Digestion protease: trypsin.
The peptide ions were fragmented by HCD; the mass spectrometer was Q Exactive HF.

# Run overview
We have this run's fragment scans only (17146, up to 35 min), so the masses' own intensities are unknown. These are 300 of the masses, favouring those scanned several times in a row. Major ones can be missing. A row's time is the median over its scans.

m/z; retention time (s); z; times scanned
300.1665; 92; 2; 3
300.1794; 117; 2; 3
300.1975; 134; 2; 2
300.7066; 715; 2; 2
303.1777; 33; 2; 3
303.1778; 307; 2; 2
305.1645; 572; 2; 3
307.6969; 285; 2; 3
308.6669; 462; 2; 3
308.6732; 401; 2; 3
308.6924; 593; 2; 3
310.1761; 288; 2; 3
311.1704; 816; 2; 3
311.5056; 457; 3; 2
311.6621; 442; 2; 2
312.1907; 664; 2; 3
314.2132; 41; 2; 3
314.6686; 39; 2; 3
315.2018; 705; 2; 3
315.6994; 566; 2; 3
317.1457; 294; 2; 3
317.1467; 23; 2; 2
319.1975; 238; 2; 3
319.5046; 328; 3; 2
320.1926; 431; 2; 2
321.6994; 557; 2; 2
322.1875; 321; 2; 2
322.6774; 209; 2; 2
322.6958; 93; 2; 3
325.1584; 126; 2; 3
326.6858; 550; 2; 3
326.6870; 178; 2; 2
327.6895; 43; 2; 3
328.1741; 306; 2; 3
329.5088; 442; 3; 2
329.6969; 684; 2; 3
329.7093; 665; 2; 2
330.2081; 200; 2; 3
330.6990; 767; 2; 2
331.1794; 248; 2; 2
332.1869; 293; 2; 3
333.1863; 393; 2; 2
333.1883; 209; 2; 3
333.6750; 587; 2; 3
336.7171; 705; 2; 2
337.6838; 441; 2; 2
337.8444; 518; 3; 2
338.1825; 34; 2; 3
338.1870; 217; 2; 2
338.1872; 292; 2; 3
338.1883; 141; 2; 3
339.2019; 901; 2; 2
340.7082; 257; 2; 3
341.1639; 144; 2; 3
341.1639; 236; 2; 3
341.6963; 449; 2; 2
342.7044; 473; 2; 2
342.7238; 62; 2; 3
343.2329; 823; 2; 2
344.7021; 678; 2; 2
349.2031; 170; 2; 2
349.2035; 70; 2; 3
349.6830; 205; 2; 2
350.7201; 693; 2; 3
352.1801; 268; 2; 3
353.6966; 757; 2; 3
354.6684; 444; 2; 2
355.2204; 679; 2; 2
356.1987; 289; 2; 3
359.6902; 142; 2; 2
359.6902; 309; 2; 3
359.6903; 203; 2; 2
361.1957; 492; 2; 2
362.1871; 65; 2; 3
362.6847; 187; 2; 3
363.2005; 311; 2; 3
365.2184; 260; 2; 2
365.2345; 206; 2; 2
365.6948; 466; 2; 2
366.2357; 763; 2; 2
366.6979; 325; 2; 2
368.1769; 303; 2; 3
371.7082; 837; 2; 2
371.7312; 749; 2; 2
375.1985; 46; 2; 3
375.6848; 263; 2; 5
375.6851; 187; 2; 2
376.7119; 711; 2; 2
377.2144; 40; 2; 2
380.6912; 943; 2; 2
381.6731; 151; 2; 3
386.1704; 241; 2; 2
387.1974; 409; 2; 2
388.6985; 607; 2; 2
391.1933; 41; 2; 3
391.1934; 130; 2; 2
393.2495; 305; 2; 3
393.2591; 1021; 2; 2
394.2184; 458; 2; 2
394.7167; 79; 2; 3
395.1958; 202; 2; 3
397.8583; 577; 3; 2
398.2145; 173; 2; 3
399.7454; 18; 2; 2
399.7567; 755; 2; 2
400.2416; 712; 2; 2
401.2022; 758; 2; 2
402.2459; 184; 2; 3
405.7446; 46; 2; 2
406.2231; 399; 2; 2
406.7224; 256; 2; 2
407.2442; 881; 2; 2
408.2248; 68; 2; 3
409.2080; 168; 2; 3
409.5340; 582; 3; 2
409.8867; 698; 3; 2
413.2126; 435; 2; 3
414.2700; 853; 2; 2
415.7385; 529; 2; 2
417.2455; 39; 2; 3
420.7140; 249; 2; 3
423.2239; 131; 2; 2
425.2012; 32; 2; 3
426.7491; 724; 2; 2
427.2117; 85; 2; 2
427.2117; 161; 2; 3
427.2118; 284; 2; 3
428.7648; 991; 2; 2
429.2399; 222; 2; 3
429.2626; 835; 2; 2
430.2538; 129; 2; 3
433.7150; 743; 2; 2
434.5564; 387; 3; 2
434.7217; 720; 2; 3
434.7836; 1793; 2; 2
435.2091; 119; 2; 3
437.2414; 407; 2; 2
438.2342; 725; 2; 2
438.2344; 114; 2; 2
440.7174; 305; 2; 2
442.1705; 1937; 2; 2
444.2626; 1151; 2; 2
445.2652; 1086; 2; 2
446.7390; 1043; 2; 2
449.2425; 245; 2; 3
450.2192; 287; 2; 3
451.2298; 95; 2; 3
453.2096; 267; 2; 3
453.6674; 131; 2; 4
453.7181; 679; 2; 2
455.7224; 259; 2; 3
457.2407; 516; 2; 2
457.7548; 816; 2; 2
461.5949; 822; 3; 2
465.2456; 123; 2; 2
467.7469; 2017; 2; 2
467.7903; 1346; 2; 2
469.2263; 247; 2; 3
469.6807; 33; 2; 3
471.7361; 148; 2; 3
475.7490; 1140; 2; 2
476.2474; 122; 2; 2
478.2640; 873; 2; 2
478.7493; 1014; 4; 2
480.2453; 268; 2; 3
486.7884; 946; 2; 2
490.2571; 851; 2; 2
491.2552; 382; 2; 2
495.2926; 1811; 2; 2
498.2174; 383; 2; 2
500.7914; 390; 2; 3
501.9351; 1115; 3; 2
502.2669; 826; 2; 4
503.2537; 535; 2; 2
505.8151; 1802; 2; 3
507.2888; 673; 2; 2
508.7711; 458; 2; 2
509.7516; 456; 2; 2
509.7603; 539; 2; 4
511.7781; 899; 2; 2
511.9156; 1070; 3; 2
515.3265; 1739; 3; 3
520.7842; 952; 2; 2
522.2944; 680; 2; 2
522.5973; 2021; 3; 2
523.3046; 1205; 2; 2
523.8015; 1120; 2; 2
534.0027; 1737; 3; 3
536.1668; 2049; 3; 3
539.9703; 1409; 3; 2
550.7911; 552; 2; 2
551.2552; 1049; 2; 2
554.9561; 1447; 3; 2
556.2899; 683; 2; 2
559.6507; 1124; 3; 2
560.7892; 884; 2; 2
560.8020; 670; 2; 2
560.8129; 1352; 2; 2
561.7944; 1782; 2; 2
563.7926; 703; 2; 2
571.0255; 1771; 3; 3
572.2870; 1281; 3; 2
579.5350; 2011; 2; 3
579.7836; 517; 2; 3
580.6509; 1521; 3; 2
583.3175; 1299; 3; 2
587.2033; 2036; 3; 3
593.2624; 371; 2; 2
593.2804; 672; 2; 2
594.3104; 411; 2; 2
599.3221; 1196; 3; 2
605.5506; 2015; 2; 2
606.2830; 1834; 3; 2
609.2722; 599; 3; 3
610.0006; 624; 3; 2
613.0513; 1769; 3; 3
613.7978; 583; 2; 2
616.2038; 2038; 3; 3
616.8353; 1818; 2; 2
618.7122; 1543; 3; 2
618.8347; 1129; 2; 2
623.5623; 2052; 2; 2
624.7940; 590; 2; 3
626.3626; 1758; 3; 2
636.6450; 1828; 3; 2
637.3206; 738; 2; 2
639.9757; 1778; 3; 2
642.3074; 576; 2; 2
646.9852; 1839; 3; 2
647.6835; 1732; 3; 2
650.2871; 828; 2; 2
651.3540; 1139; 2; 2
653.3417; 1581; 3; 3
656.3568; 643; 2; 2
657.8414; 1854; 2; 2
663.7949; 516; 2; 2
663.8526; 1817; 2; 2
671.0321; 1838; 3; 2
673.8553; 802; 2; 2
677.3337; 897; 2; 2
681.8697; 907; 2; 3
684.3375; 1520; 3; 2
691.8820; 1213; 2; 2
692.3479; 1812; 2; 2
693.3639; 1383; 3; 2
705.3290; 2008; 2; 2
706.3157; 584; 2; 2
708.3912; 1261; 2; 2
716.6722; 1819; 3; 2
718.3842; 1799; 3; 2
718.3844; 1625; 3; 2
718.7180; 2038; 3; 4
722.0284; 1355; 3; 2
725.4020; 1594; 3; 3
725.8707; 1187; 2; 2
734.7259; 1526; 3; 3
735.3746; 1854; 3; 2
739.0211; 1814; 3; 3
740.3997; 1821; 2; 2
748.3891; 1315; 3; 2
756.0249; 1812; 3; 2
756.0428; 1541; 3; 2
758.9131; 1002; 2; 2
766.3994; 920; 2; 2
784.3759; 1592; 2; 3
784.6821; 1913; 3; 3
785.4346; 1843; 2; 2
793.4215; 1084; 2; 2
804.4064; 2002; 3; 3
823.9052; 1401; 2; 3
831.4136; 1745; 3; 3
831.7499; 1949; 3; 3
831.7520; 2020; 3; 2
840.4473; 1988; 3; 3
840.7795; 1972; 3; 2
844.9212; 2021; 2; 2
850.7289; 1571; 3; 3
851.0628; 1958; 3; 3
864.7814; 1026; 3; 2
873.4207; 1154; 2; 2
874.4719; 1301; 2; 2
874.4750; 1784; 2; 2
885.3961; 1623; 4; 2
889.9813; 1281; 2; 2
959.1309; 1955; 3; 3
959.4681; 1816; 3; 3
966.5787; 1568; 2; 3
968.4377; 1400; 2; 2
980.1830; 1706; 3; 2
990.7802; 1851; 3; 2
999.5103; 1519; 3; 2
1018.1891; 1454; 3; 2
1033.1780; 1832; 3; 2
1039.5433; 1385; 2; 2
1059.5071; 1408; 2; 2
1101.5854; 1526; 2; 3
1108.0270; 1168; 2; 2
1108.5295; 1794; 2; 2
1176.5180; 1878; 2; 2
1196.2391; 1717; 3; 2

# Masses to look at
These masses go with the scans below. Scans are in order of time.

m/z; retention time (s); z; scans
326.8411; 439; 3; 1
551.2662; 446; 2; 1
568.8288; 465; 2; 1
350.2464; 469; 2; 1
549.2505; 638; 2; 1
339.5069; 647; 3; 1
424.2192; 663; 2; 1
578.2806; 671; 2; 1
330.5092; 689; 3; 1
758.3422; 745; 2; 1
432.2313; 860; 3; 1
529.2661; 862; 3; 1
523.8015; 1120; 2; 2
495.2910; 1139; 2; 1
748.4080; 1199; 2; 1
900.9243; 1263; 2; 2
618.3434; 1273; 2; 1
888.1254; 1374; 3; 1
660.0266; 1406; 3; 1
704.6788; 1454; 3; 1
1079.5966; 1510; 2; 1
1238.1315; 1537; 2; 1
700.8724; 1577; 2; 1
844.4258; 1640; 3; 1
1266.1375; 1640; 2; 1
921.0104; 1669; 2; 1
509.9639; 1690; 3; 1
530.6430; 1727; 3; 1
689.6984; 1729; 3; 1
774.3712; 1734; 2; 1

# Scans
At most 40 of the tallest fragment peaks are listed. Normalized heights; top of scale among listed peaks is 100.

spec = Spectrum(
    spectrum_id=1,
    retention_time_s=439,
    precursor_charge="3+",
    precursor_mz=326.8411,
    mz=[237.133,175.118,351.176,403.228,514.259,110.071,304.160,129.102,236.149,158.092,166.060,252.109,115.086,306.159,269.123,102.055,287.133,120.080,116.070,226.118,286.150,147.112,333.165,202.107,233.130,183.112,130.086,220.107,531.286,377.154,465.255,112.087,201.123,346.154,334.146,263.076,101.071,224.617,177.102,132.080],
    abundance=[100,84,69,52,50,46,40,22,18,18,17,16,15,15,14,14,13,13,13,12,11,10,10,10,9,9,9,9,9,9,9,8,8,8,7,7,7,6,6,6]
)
Peak identities:
101.071: Imm-Q
102.055: Imm-E
110.071: Imm-H
112.087: Imm-R-NH3
158.092: y1-NH3
175.118: y1
224.617: b4++
226.118: internal PQ
237.133: b2
252.109: internal HN
286.150: y2-H2O
287.133: y2-NH3
304.160: y2
306.159: y5-NH3++
333.165: b3-H2O
334.146: b3-NH3
351.176: b3
403.228: y3
514.259: y4-NH3
531.286: y4
Best candidate: VHNPQVER [99%]

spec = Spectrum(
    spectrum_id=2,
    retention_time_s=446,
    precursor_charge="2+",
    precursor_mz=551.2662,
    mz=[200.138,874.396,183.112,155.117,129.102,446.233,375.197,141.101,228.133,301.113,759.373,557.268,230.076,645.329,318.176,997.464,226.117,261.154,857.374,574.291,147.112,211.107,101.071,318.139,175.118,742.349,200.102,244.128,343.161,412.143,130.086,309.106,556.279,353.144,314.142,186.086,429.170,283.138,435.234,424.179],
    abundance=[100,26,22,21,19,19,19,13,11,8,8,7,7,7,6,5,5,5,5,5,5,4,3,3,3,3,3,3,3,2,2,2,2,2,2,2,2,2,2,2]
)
Peak identities:
101.071: Imm-Q
129.102: y1-H2O
130.086: y1-NH3
147.112: y1
186.086: internal NA
200.102: internal AQ
200.138: a2
211.107: b2-NH3
228.133: b2
230.076: internal DN
244.128: y2-NH3
261.154: y2
301.113: internal DNA
314.142: internal NAQ
318.176: y3
343.161: b3
375.197: y4
429.170: internal DNAQ
446.233: y5
557.268: y6-NH3
574.291: y6
645.329: y7
742.349: y8-NH3
759.373: y8
857.374: y9-NH3
874.396: y9
Best candidate: NIDNAQAGGNK [99%]

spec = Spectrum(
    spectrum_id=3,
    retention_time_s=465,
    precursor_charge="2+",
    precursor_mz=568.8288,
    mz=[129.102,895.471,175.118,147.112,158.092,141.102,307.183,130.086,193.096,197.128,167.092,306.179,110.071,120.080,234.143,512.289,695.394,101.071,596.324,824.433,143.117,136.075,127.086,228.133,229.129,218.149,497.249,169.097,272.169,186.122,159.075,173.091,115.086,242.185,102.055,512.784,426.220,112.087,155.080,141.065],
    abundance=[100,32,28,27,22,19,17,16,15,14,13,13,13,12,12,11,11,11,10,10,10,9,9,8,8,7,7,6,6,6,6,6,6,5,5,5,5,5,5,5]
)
Peak identities:
102.055: Imm-E
110.071: Imm-H
112.087: Imm-R-NH3
158.092: y1-NH3
175.118: y1
242.185: b2
426.220: y3
497.249: y4
512.289: y9++
596.324: y5
695.394: y6
824.433: y7
895.471: y8
Best candidate: IKAEVVAH[Carbamidomethyl]GR [75%]

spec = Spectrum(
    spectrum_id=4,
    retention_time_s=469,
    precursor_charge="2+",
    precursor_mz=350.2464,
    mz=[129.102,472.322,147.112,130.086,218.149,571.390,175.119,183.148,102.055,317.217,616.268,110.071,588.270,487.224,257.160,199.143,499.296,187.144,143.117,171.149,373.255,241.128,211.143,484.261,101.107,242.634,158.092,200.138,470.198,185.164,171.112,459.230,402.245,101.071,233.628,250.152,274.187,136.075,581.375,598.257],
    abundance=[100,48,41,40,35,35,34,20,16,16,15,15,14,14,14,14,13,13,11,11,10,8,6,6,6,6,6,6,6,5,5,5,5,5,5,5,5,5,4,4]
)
Peak identities: none made
Best candidate: none found

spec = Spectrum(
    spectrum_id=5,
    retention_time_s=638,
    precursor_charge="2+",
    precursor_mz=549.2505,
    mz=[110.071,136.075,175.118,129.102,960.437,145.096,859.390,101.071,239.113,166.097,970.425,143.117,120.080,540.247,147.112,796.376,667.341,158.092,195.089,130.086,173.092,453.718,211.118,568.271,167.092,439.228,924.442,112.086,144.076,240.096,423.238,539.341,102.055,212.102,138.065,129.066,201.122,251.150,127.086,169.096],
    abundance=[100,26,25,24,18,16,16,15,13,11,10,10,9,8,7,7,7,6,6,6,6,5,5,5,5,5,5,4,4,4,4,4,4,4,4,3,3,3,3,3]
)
Peak identities:
102.055: Imm-E
110.071: Imm-H
112.086: Imm-R-NH3
120.080: Imm-F
136.075: Imm-Y
158.092: y1-NH3
175.118: y1
211.118: a2
239.113: b2
423.238: y3
540.247: p-H2O++
859.390: y7
960.437: y8
Best candidate: HTGSYETFR [98%]

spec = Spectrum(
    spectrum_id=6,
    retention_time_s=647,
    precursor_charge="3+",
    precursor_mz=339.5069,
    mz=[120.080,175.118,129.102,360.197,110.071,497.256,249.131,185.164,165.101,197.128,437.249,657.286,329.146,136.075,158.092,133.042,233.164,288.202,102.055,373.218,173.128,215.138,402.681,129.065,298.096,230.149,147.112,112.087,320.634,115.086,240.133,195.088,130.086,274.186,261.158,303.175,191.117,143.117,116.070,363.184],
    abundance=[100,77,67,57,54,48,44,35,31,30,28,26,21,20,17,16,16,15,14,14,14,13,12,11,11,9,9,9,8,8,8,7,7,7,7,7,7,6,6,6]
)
Peak identities:
110.071: Imm-H
112.087: Imm-R-NH3
120.080: Imm-F
129.065: internal GA
133.042: Imm-C(cam)
158.092: y1-NH3
175.118: y1
185.164: a2
195.088: internal HG
233.164: internal LF-CO
249.131: y5++
261.158: internal LF
298.096: internal C[Carbamidomethyl]H
303.175: y3
320.634: y6-NH3++
329.146: y6++
360.197: y4
402.681: y7++
497.256: y5
657.286: y6
Best candidate: VLFC[Carbamidomethyl]HGGAR [99%]

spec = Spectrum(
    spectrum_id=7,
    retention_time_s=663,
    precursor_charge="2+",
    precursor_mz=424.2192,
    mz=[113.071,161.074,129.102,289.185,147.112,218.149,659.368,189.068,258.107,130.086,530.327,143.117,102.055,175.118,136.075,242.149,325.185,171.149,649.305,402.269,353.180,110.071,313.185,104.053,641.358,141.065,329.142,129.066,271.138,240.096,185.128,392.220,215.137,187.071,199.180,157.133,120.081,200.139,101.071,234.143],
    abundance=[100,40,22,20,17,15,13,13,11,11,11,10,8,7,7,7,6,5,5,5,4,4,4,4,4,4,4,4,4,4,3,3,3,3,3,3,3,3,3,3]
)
Peak identities:
102.055: Imm-E
104.053: Imm-M
129.102: y1-H2O
130.086: y1-NH3
147.112: y1
161.074: a2
189.068: b2
200.139: y2-H2O
218.149: y2
240.096: internal EGA-H2O
242.149: internal GAI
258.107: internal EGA
289.185: y3
313.185: internal GAIA
402.269: y4
530.327: y6
641.358: y7-H2O
659.368: y7
Best candidate: GMEGAIAAK [99%]

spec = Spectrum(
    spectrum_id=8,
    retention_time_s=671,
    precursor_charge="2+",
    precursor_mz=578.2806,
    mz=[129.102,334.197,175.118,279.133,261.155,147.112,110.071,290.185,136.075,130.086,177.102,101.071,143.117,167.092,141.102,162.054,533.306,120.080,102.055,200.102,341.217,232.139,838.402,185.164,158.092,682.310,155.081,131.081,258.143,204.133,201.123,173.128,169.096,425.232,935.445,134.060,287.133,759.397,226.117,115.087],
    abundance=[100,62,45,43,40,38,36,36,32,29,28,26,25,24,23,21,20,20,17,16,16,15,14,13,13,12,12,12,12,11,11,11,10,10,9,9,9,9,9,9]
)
Peak identities: none made
Best candidate: unassigned

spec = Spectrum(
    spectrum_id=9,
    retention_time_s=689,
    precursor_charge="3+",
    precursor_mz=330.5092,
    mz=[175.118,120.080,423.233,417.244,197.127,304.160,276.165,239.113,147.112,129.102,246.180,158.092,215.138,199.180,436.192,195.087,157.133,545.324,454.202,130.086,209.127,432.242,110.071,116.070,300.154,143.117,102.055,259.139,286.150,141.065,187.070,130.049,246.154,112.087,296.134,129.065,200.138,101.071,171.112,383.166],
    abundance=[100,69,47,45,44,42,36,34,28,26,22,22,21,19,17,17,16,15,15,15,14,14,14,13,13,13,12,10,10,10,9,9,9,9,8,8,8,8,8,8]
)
Peak identities:
110.071: Imm-H
112.087: Imm-R-NH3
120.080: Imm-F
158.092: y1-NH3
175.118: y1
195.087: internal HG
239.113: b2
259.139: y2-NH3
276.165: y2
296.134: b3
383.166: b4
423.233: y3
436.192: b5-H2O
454.202: b5
Best candidate: THGSALFTR [99%]

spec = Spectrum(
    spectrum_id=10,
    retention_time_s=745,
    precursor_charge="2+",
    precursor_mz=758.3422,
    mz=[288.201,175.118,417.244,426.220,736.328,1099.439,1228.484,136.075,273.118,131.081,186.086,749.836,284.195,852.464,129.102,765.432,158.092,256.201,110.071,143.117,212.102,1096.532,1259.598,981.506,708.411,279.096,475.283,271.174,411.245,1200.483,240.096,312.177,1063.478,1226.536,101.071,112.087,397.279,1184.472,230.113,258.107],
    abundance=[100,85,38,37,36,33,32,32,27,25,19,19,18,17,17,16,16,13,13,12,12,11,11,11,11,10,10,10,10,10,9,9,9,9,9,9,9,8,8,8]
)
Peak identities:
112.087: Imm-R-NH3
131.081: a1
136.075: Imm-Y
158.092: y1-NH3
175.118: y1
271.174: y2-NH3
273.118: b2
279.096: internal YD
288.201: y2
417.244: y3
426.220: y6++
1063.478: y8-NH3
1099.439: b8
1200.483: a9
1226.536: y9-NH3
1228.484: b9
Best candidate: [Carbamidomethyl]-TNYNDRYDEIR [70%]

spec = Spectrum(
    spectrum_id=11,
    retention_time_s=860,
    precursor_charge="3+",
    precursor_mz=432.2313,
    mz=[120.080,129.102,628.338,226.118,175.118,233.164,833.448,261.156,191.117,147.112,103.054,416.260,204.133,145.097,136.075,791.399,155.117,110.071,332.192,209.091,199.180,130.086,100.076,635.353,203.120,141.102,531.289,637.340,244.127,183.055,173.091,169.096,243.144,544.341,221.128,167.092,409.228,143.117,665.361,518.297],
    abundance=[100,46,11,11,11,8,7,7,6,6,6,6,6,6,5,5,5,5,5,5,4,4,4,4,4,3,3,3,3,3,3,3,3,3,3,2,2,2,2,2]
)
Peak identities:
120.080: Imm-F
129.102: y1-H2O
130.086: y1-NH3
141.102: internal PA-CO
147.112: y1
169.096: internal PA
191.117: a2
204.133: y2
244.127: internal DK
665.361: y6
833.448: y8
Best candidate: FADKPAFSNLGK [90%]

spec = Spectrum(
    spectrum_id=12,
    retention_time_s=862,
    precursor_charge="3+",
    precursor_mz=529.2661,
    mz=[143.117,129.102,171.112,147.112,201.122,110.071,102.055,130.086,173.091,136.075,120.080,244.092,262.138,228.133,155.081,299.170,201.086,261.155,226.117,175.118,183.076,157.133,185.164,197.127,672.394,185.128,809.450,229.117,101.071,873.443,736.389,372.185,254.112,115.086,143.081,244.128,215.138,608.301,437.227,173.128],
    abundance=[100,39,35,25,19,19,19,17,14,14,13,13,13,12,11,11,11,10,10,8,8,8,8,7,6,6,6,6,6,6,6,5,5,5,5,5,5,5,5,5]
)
Peak identities:
102.055: Imm-E
110.071: Imm-H
115.086: internal AA-CO
129.102: y1-H2O
130.086: y1-NH3
143.081: internal AA
143.117: a2
147.112: y1
171.112: b2
173.091: internal EA-CO
183.076: internal EA-H2O
197.127: internal TL-H2O
201.086: internal EA
201.122: internal VE-CO
215.138: internal TL
229.117: internal VE
244.092: internal AGD
244.128: y2-H2O
262.138: y2
437.227: y7++
608.301: y11++
672.394: y6-CH4SO
736.389: y6
809.450: y7-CH4SO
873.443: y7
Best candidate: AVEAAGDVHTLM[Oxidation]LDK [90%]

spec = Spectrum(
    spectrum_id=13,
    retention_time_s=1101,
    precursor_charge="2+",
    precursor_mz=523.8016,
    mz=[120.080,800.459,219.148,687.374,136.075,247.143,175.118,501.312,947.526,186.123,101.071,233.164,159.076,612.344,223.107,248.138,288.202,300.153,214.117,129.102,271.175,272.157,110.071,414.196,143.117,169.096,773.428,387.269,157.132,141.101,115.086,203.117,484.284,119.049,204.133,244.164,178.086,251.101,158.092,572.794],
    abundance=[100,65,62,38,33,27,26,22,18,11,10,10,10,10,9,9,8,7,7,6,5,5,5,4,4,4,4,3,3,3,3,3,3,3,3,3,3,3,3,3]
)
Peak identities:
120.080: Imm-F
158.092: y1-NH3
175.118: y1
186.123: internal NV-CO
214.117: internal NV
219.148: a2
247.143: b2
271.175: y2-NH3
272.157: internal LE[Carbamidomethyl]-CO
288.202: y2
300.153: internal LE[Carbamidomethyl]
387.269: y3
414.196: internal LE[Carbamidomethyl]N
484.284: y4-NH3
501.312: y4
687.374: y5
800.459: y6
947.526: y7
Best candidate: VFLE[Carbamidomethyl]NVIR [90%]

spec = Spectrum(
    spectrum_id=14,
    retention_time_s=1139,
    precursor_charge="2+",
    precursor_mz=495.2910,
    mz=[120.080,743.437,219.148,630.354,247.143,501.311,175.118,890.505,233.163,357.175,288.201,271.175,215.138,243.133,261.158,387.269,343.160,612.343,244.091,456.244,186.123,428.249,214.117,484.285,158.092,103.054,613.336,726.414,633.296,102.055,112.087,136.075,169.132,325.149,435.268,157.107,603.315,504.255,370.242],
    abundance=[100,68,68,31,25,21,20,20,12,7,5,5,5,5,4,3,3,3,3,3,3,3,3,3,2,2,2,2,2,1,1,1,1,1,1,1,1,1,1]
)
Compared with scan 13, this peptide measures about 57.02 Da lighter. Recurring here: that scan's b2, y1, y2, y3 and y4. Shifted by that mass: that scan's y5 to 630.354, y6 to 743.437, y7 to 890.505.
Peak identities:
102.055: Imm-E
112.087: Imm-R-NH3
120.080: Imm-F
157.107: y1-H2O
158.092: y1-NH3
175.118: y1
186.123: internal NV-CO
214.117: internal NV
215.138: internal LE-CO
219.148: a2
233.163: internal FL-CO
243.133: internal LE
244.091: internal EN
247.143: b2
261.158: internal FL
271.175: y2-NH3
288.201: y2
325.149: internal ENV-H2O
343.160: internal ENV
357.175: internal LEN
370.242: y3-NH3
387.269: y3
456.244: internal LENV
484.285: y4-NH3
501.311: y4
603.315: b5
612.343: y5-H2O
630.354: y5
726.414: y6-NH3
743.437: y6
890.505: y7
Best candidate: VFLENVIR [99%]

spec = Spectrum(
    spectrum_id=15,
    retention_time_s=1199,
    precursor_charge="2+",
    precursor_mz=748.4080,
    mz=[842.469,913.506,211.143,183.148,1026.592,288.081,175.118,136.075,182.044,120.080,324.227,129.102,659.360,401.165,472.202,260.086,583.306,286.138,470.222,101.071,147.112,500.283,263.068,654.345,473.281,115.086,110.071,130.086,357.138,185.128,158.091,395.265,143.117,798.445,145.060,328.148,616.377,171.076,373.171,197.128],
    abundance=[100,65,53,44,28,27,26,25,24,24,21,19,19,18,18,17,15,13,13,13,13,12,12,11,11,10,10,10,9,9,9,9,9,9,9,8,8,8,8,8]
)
Peak identities:
145.060: b2
158.091: y1-NH3
175.118: y1
183.148: internal PL-CO
185.128: internal LA
211.143: internal PL
260.086: b3
324.227: internal PLL
357.138: b4
395.265: internal PLLA
470.222: b5
583.306: b6
616.377: y6
654.345: b7
842.469: y8
913.506: y9
1026.592: y10
Best candidate: SGDPLLAPEAVASIR [99%]

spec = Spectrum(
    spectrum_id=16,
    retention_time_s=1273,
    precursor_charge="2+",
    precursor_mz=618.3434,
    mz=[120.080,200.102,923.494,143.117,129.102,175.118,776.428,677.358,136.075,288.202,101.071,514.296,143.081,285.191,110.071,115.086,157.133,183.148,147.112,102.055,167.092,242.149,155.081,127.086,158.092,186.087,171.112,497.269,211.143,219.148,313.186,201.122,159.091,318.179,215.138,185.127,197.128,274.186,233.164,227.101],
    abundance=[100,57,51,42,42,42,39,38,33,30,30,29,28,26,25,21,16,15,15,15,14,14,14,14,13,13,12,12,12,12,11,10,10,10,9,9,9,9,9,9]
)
Peak identities:
102.055: Imm-E
115.086: a2
120.080: Imm-F
136.075: Imm-Y
143.081: b2
143.117: internal GL-CO
158.092: y1-NH3
171.112: internal GL
175.118: y1
200.102: b3
227.101: internal PE
242.149: internal AGL
285.191: a4
288.202: y2
313.186: b4
318.179: internal GLF
497.269: y4-NH3
514.296: y4
677.358: y5
776.428: y6
923.494: y7
Best candidate: AAGLFVYPELR [99%]

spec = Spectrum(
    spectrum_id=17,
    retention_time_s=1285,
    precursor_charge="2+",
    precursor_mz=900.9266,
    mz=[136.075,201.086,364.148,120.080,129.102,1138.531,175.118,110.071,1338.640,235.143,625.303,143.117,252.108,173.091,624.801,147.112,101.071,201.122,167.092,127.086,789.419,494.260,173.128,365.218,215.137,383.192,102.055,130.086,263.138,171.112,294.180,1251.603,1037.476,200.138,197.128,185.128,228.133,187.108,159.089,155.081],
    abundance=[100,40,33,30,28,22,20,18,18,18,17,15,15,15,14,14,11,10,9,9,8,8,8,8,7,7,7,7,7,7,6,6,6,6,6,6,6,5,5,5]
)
Peak identities:
102.055: Imm-E
120.080: Imm-F
129.102: y1-H2O
130.086: y1-NH3
136.075: Imm-Y
147.112: y1
173.091: a2
173.128: internal SI-CO
185.128: internal AL
187.108: internal VS
197.128: internal IT-H2O
201.086: b2
201.122: internal SI
215.137: internal IT
235.143: internal YV-CO
263.138: internal YV
294.180: y2
364.148: b3
365.218: y3
494.260: y4
789.419: y7-H2O
1037.476: y9
1138.531: y10
1251.603: y11
1338.640: y12
Best candidate: AEYVSITDDEALEAFK [99%]

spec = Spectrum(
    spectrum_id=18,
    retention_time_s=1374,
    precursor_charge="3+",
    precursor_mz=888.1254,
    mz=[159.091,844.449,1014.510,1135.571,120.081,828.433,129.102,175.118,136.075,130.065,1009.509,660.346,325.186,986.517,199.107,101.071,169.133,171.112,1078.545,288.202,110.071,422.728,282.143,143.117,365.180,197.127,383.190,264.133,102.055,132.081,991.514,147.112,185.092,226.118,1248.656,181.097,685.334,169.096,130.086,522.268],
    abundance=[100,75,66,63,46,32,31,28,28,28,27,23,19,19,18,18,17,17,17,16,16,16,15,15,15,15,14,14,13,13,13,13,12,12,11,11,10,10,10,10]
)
Peak identities:
101.071: Imm-Q
102.055: a1
120.081: Imm-F
143.117: internal IG-CO
159.091: Imm-W
169.096: internal PA
171.112: internal IG
175.118: y1
181.097: internal PT-H2O
199.107: internal PT
226.118: internal PQ
288.202: y2
325.186: internal NLP
422.728: y7++
660.346: b5
828.433: b7
844.449: y7
986.517: a8
991.514: y8
1014.510: b8
1078.545: y9
1135.571: y10
1248.656: y11
Best candidate: ERFNLPAWPTTTIGSFPQTTEIR [90%]

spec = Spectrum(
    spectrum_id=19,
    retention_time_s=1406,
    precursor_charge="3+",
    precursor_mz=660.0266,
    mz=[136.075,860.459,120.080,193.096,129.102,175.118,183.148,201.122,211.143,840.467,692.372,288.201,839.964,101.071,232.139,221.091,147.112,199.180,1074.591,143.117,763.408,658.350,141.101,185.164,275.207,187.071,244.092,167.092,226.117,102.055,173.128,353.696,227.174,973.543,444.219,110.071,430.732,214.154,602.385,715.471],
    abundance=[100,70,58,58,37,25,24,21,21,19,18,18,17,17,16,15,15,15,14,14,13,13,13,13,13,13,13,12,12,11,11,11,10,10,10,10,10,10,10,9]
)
Peak identities:
120.080: Imm-F
129.102: y1-H2O
147.112: y1
353.696: b6++
430.732: y8++
860.459: y8
973.543: y9
Best candidate: TDKFTLDALINMLANIGK [55%]

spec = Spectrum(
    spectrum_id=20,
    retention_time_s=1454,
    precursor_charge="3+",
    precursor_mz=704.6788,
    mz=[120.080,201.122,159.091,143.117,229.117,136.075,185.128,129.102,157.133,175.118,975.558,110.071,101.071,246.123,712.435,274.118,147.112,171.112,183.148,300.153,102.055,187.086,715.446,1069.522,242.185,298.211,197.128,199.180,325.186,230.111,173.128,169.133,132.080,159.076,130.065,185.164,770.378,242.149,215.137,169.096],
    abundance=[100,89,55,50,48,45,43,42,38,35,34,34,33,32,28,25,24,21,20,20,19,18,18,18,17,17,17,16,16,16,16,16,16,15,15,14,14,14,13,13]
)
Peak identities:
101.071: Imm-Q
102.055: Imm-E
110.071: Imm-H
129.102: y1-H2O
147.112: y1
159.091: Imm-W
201.122: y2-NH3
246.123: a2
274.118: b2
300.153: internal ELG
770.378: y8
1069.522: y11
Best candidate: SWQQLASELGEITGHEAGAK [60%]

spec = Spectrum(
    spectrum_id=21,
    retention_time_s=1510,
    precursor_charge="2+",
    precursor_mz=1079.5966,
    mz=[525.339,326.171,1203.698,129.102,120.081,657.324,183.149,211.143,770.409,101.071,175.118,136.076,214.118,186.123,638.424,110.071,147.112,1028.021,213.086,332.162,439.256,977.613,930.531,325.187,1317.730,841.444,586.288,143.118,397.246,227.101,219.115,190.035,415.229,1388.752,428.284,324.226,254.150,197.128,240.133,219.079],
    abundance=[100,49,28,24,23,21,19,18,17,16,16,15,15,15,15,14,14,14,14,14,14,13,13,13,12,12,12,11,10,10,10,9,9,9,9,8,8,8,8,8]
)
Peak identities:
129.102: y1-H2O
147.112: y1
183.149: internal PL-CO
211.143: internal PL
213.086: b2
219.079: internal M[Oxidation]A
227.101: internal PE
324.226: internal PLI
326.171: b3
332.162: internal IM[Oxidation]A
428.284: y4
439.256: b4
525.339: y5
586.288: b5
638.424: y6
657.324: b6
770.409: b7
841.444: b8
977.613: y9
1203.698: y11
1317.730: y12
1388.752: y13
Best candidate: DPLIM[Oxidation]ALANPEPEILPPLAK [99%]

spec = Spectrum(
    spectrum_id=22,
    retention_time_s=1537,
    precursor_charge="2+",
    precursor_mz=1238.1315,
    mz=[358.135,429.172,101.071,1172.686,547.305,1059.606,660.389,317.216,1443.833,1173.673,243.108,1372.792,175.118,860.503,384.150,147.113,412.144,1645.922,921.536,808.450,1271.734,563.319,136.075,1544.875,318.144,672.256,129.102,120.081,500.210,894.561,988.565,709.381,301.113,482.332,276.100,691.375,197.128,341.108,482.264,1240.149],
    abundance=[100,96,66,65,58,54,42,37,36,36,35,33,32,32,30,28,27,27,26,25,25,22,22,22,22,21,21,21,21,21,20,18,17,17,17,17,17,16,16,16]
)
Peak identities:
101.071: a1
129.102: y1-H2O
147.113: y1
243.108: b2
301.113: internal NDA
317.216: y3
341.108: b3-NH3
358.135: b3
412.144: b4-NH3
429.172: b4
500.210: b5
547.305: y5
660.389: y6
672.256: b7
860.503: y8
988.565: y9
1059.606: y10
1172.686: y11
1271.734: y12
1372.792: y13
1443.833: y14
1544.875: y15
1645.922: y16
Best candidate: [Carbamidomethyl]-ANDAAGDGTTTATVLAQSIITEGLK [65%]

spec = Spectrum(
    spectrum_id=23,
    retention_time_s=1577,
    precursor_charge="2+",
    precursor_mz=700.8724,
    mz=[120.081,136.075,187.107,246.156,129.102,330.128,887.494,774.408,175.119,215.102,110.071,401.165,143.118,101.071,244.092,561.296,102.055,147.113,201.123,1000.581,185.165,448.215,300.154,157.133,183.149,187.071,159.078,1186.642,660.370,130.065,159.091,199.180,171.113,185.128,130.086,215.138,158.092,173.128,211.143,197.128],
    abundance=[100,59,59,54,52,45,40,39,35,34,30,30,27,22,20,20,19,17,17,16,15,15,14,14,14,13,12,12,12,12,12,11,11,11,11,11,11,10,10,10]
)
Peak identities:
157.133: internal AL-CO
158.092: y1-NH3
173.128: internal LS-CO
175.119: y1
185.128: internal AL
187.071: internal DA
187.107: a2
201.123: internal LS
215.102: b2
246.156: y2
300.154: internal DAL
330.128: b3
401.165: b4
448.215: y4
561.296: y5
660.370: y6
774.408: y7
887.494: y8
1000.581: y9
1186.642: y11
Best candidate: DVDALLNVLSDAR [99%]

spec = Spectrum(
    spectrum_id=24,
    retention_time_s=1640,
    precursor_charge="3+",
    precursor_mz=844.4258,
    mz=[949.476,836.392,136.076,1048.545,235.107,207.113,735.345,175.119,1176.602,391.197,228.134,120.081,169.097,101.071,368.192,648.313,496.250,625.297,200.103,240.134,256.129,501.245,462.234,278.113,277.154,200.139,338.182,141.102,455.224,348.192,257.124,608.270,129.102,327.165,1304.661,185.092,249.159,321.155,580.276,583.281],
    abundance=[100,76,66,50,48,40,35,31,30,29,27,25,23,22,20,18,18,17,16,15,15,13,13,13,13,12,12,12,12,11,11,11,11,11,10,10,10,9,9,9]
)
Peak identities:
101.071: Imm-Q
120.081: Imm-F
136.076: Imm-Y
141.102: internal PA-CO
169.097: internal PA
175.119: y1
185.092: internal SP
200.103: internal AQ
200.139: internal LN-CO
207.113: a2
228.134: internal LN
235.107: b2
240.134: internal PAA
249.159: internal YL-CO
256.129: internal SPA
257.124: internal QQ
277.154: internal YL
278.113: internal NY
321.155: y2-NH3
327.165: internal SPAA
338.182: y2
348.192: b3
368.192: internal PAAQ
391.197: internal YLN
462.234: b4
496.250: internal PAAQQ
501.245: y3
608.270: b5-NH3
625.297: b5
648.313: y4
735.345: y5
836.392: y6
949.476: y7
1048.545: y8
1176.602: y9
1304.661: y10
Best candidate: AYLNYLYSPAAQQVITSFYYR [99%]

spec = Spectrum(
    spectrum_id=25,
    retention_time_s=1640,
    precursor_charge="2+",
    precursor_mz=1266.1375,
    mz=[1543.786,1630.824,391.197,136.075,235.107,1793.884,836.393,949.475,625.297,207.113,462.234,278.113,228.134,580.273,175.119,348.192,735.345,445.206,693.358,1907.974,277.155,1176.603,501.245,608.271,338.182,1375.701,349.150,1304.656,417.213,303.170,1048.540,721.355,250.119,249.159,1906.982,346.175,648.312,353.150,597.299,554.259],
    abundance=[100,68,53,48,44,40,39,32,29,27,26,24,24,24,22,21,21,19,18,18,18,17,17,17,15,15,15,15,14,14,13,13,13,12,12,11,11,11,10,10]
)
Same neutral mass as scan 24, at another charge and at about the same time. Shared peaks include scan 24's y3, y4, y5, y6, y7, y8, y9 and y10.
Peak identities:
136.075: Imm-Y
175.119: y1
207.113: a2
228.134: internal LN
235.107: b2
249.159: internal YL-CO
250.119: internal NY-CO
277.155: internal YL
278.113: internal NY
338.182: y2
348.192: b3
391.197: internal YLN
445.206: b4-NH3
462.234: b4
501.245: y3
554.259: internal YLNY
597.299: a5
608.271: b5-NH3
625.297: b5
648.312: y4
721.355: b6-NH3
735.345: y5
836.393: y6
949.475: y7
1048.540: y8
1176.603: y9
1304.656: y10
1375.701: y11
1543.786: y13
1630.824: y14
1793.884: y15
1906.982: y16
1907.974: y16 13C
Best candidate: AYLNYLYSPAAQQVITSFYYR [90%]

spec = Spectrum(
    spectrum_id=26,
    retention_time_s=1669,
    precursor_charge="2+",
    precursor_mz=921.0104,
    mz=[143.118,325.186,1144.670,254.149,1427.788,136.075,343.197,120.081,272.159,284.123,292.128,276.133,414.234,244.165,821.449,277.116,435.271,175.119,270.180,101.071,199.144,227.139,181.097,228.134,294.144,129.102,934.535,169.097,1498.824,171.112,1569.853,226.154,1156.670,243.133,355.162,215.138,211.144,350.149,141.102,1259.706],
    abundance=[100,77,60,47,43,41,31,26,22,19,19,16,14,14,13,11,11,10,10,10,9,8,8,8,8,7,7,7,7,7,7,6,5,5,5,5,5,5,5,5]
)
Peak identities:
120.081: Imm-F
141.102: internal AP-CO
143.118: a1
169.097: internal AP
171.112: b1
175.119: y1
211.144: internal PI
215.138: internal LT
244.165: a2
254.149: b2-H2O
272.159: b2
284.123: internal PAD
325.186: b3-H2O
343.197: b3
355.162: internal APAD
414.234: b4
435.271: y3
821.449: y7
934.535: y8
1144.670: y10
1259.706: y11
1427.788: y13
1498.824: y14
1569.853: y15
Best candidate: [Carbamidomethyl]-ITAAPADPILGLTDIFR [90%]

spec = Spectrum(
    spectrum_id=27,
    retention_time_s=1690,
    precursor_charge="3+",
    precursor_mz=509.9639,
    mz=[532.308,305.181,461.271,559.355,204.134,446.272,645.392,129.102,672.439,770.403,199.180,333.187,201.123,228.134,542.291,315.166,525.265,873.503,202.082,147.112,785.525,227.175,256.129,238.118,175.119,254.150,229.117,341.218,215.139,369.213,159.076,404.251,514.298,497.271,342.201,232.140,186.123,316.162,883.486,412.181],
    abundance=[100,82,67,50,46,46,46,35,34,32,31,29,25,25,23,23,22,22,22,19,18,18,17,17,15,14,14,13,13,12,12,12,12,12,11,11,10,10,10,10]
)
Peak identities:
129.102: y1-H2O
147.112: y1
186.123: y2-H2O
199.180: internal LL-CO
201.123: internal VT
202.082: internal SN
204.134: y2
227.175: internal LL
228.134: b3
229.117: internal LD
305.181: y3
315.166: b4
341.218: internal NLL
342.201: internal LLD
404.251: y4
412.181: b5-NH3
461.271: y5
514.298: y6-H2O
525.265: b6-NH3
532.308: y6
542.291: b6
645.392: y7
770.403: b8
873.503: y9
883.486: b9
Best candidate: AGVSNLLDILAGVTGK [99%]
Likely interfering peptide: ASITPGTILIILTGR (3+), giving b2 159.076, y1 175.119, y2 232.140, y3 333.187, y4 446.272, y5 559.355, y6 672.439, y7 785.525

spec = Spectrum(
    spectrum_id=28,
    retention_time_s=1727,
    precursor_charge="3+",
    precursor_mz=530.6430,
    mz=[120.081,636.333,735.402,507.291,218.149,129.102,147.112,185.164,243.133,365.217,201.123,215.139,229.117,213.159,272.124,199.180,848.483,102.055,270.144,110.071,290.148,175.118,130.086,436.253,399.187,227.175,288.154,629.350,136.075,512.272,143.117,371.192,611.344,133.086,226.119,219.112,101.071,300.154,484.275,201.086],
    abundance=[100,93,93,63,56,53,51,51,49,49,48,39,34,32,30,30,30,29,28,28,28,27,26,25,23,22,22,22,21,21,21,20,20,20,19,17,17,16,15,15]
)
Peak identities:
102.055: Imm-E
120.081: Imm-F
129.102: y1-H2O
130.086: y1-NH3
147.112: y1
185.164: internal LV-CO
199.180: internal LL-CO
201.086: internal EA
201.123: y2-NH3
213.159: internal LV
215.139: a2
218.149: y2
219.112: internal AF
227.175: internal LL
229.117: internal VE
243.133: b2
270.144: internal SSL-H2O
272.124: internal EAA
288.154: internal SSL
290.148: internal AAF
300.154: internal VEA
365.217: y3
371.192: internal VEAA
399.187: b4-H2O
436.253: y4
507.291: y5
512.272: b5-H2O
611.344: b6-H2O
629.350: b6
636.333: y6
735.402: y7
848.483: y8
Best candidate: LESSLVLLVEAAFAK [99%]

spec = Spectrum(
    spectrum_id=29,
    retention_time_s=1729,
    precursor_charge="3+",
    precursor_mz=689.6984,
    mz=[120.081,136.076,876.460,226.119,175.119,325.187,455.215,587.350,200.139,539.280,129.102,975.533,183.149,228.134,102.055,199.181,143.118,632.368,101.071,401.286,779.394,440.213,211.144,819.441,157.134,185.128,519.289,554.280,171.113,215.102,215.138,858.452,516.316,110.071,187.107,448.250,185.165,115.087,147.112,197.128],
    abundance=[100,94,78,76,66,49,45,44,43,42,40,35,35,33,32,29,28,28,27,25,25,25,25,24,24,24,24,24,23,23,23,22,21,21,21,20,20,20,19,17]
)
Peak identities:
101.071: Imm-Q
102.055: Imm-E
175.119: y1
187.107: a2
215.102: b2
325.187: internal PQV
401.286: y3
440.213: b4
455.215: internal PIED
516.316: y4
539.280: b5
554.280: internal PIEDV
587.350: y5
819.441: y7
858.452: y8-H2O
876.460: y8
975.533: y9
Best candidate: VDPQVPIEDVVGTMADLIR [99%]

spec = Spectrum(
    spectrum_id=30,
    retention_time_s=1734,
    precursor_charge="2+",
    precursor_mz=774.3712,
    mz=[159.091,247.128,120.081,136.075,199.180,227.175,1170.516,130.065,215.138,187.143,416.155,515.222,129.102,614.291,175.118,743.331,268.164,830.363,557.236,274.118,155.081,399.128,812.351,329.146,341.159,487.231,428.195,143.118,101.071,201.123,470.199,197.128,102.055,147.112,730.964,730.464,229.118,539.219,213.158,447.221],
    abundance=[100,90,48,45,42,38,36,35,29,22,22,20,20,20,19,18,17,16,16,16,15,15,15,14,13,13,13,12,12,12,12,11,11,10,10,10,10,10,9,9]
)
Peak identities:
102.055: Imm-E
159.091: Imm-W
229.118: y2-H2O
247.128: y2
329.146: internal GGDV
416.155: b4
487.231: a5
515.222: b5
614.291: b6
743.331: b7
812.351: b8-H2O
830.363: b8
1170.516: b11-H2O
Best candidate: WGGDVVESWATLLD [90%]

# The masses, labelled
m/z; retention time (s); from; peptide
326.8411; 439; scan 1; VHNPQVER
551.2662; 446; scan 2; NIDNAQAGGNK
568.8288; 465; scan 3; IKAEVVAH[Carbamidomethyl]GR (uncertain)
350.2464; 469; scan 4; unassigned
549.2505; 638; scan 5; HTGSYETFR
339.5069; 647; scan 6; VLFC[Carbamidomethyl]HGGAR
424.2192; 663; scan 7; GMEGAIAAK
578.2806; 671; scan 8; unassigned
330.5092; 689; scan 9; THGSALFTR
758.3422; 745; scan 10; [Carbamidomethyl]-TNYNDRYDEIR (uncertain)
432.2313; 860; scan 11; FADKPAFSNLGK
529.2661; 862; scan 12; AVEAAGDVHTLM[Oxidation]LDK
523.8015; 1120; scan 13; VFLE[Carbamidomethyl]NVIR
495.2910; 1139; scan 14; VFLENVIR
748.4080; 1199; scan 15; SGDPLLAPEAVASIR
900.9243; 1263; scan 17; AEYVSITDDEALEAFK
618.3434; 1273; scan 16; AAGLFVYPELR
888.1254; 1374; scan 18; ERFNLPAWPTTTIGSFPQTTEIR
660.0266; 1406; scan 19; TDKFTLDALINMLANIGK (uncertain)
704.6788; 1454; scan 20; SWQQLASELGEITGHEAGAK (uncertain)
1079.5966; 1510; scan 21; DPLIM[Oxidation]ALANPEPEILPPLAK
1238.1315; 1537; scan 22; [Carbamidomethyl]-ANDAAGDGTTTATVLAQSIITEGLK (uncertain)
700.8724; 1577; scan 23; DVDALLNVLSDAR
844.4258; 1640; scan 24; AYLNYLYSPAAQQVITSFYYR
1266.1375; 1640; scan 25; AYLNYLYSPAAQQVITSFYYR
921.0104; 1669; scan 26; [Carbamidomethyl]-ITAAPADPILGLTDIFR
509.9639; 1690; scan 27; AGVSNLLDILAGVTGK
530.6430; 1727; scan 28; LESSLVLLVEAAFAK
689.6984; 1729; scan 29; VDPQVPIEDVVGTMADLIR
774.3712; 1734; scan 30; WGGDVVESWATLLD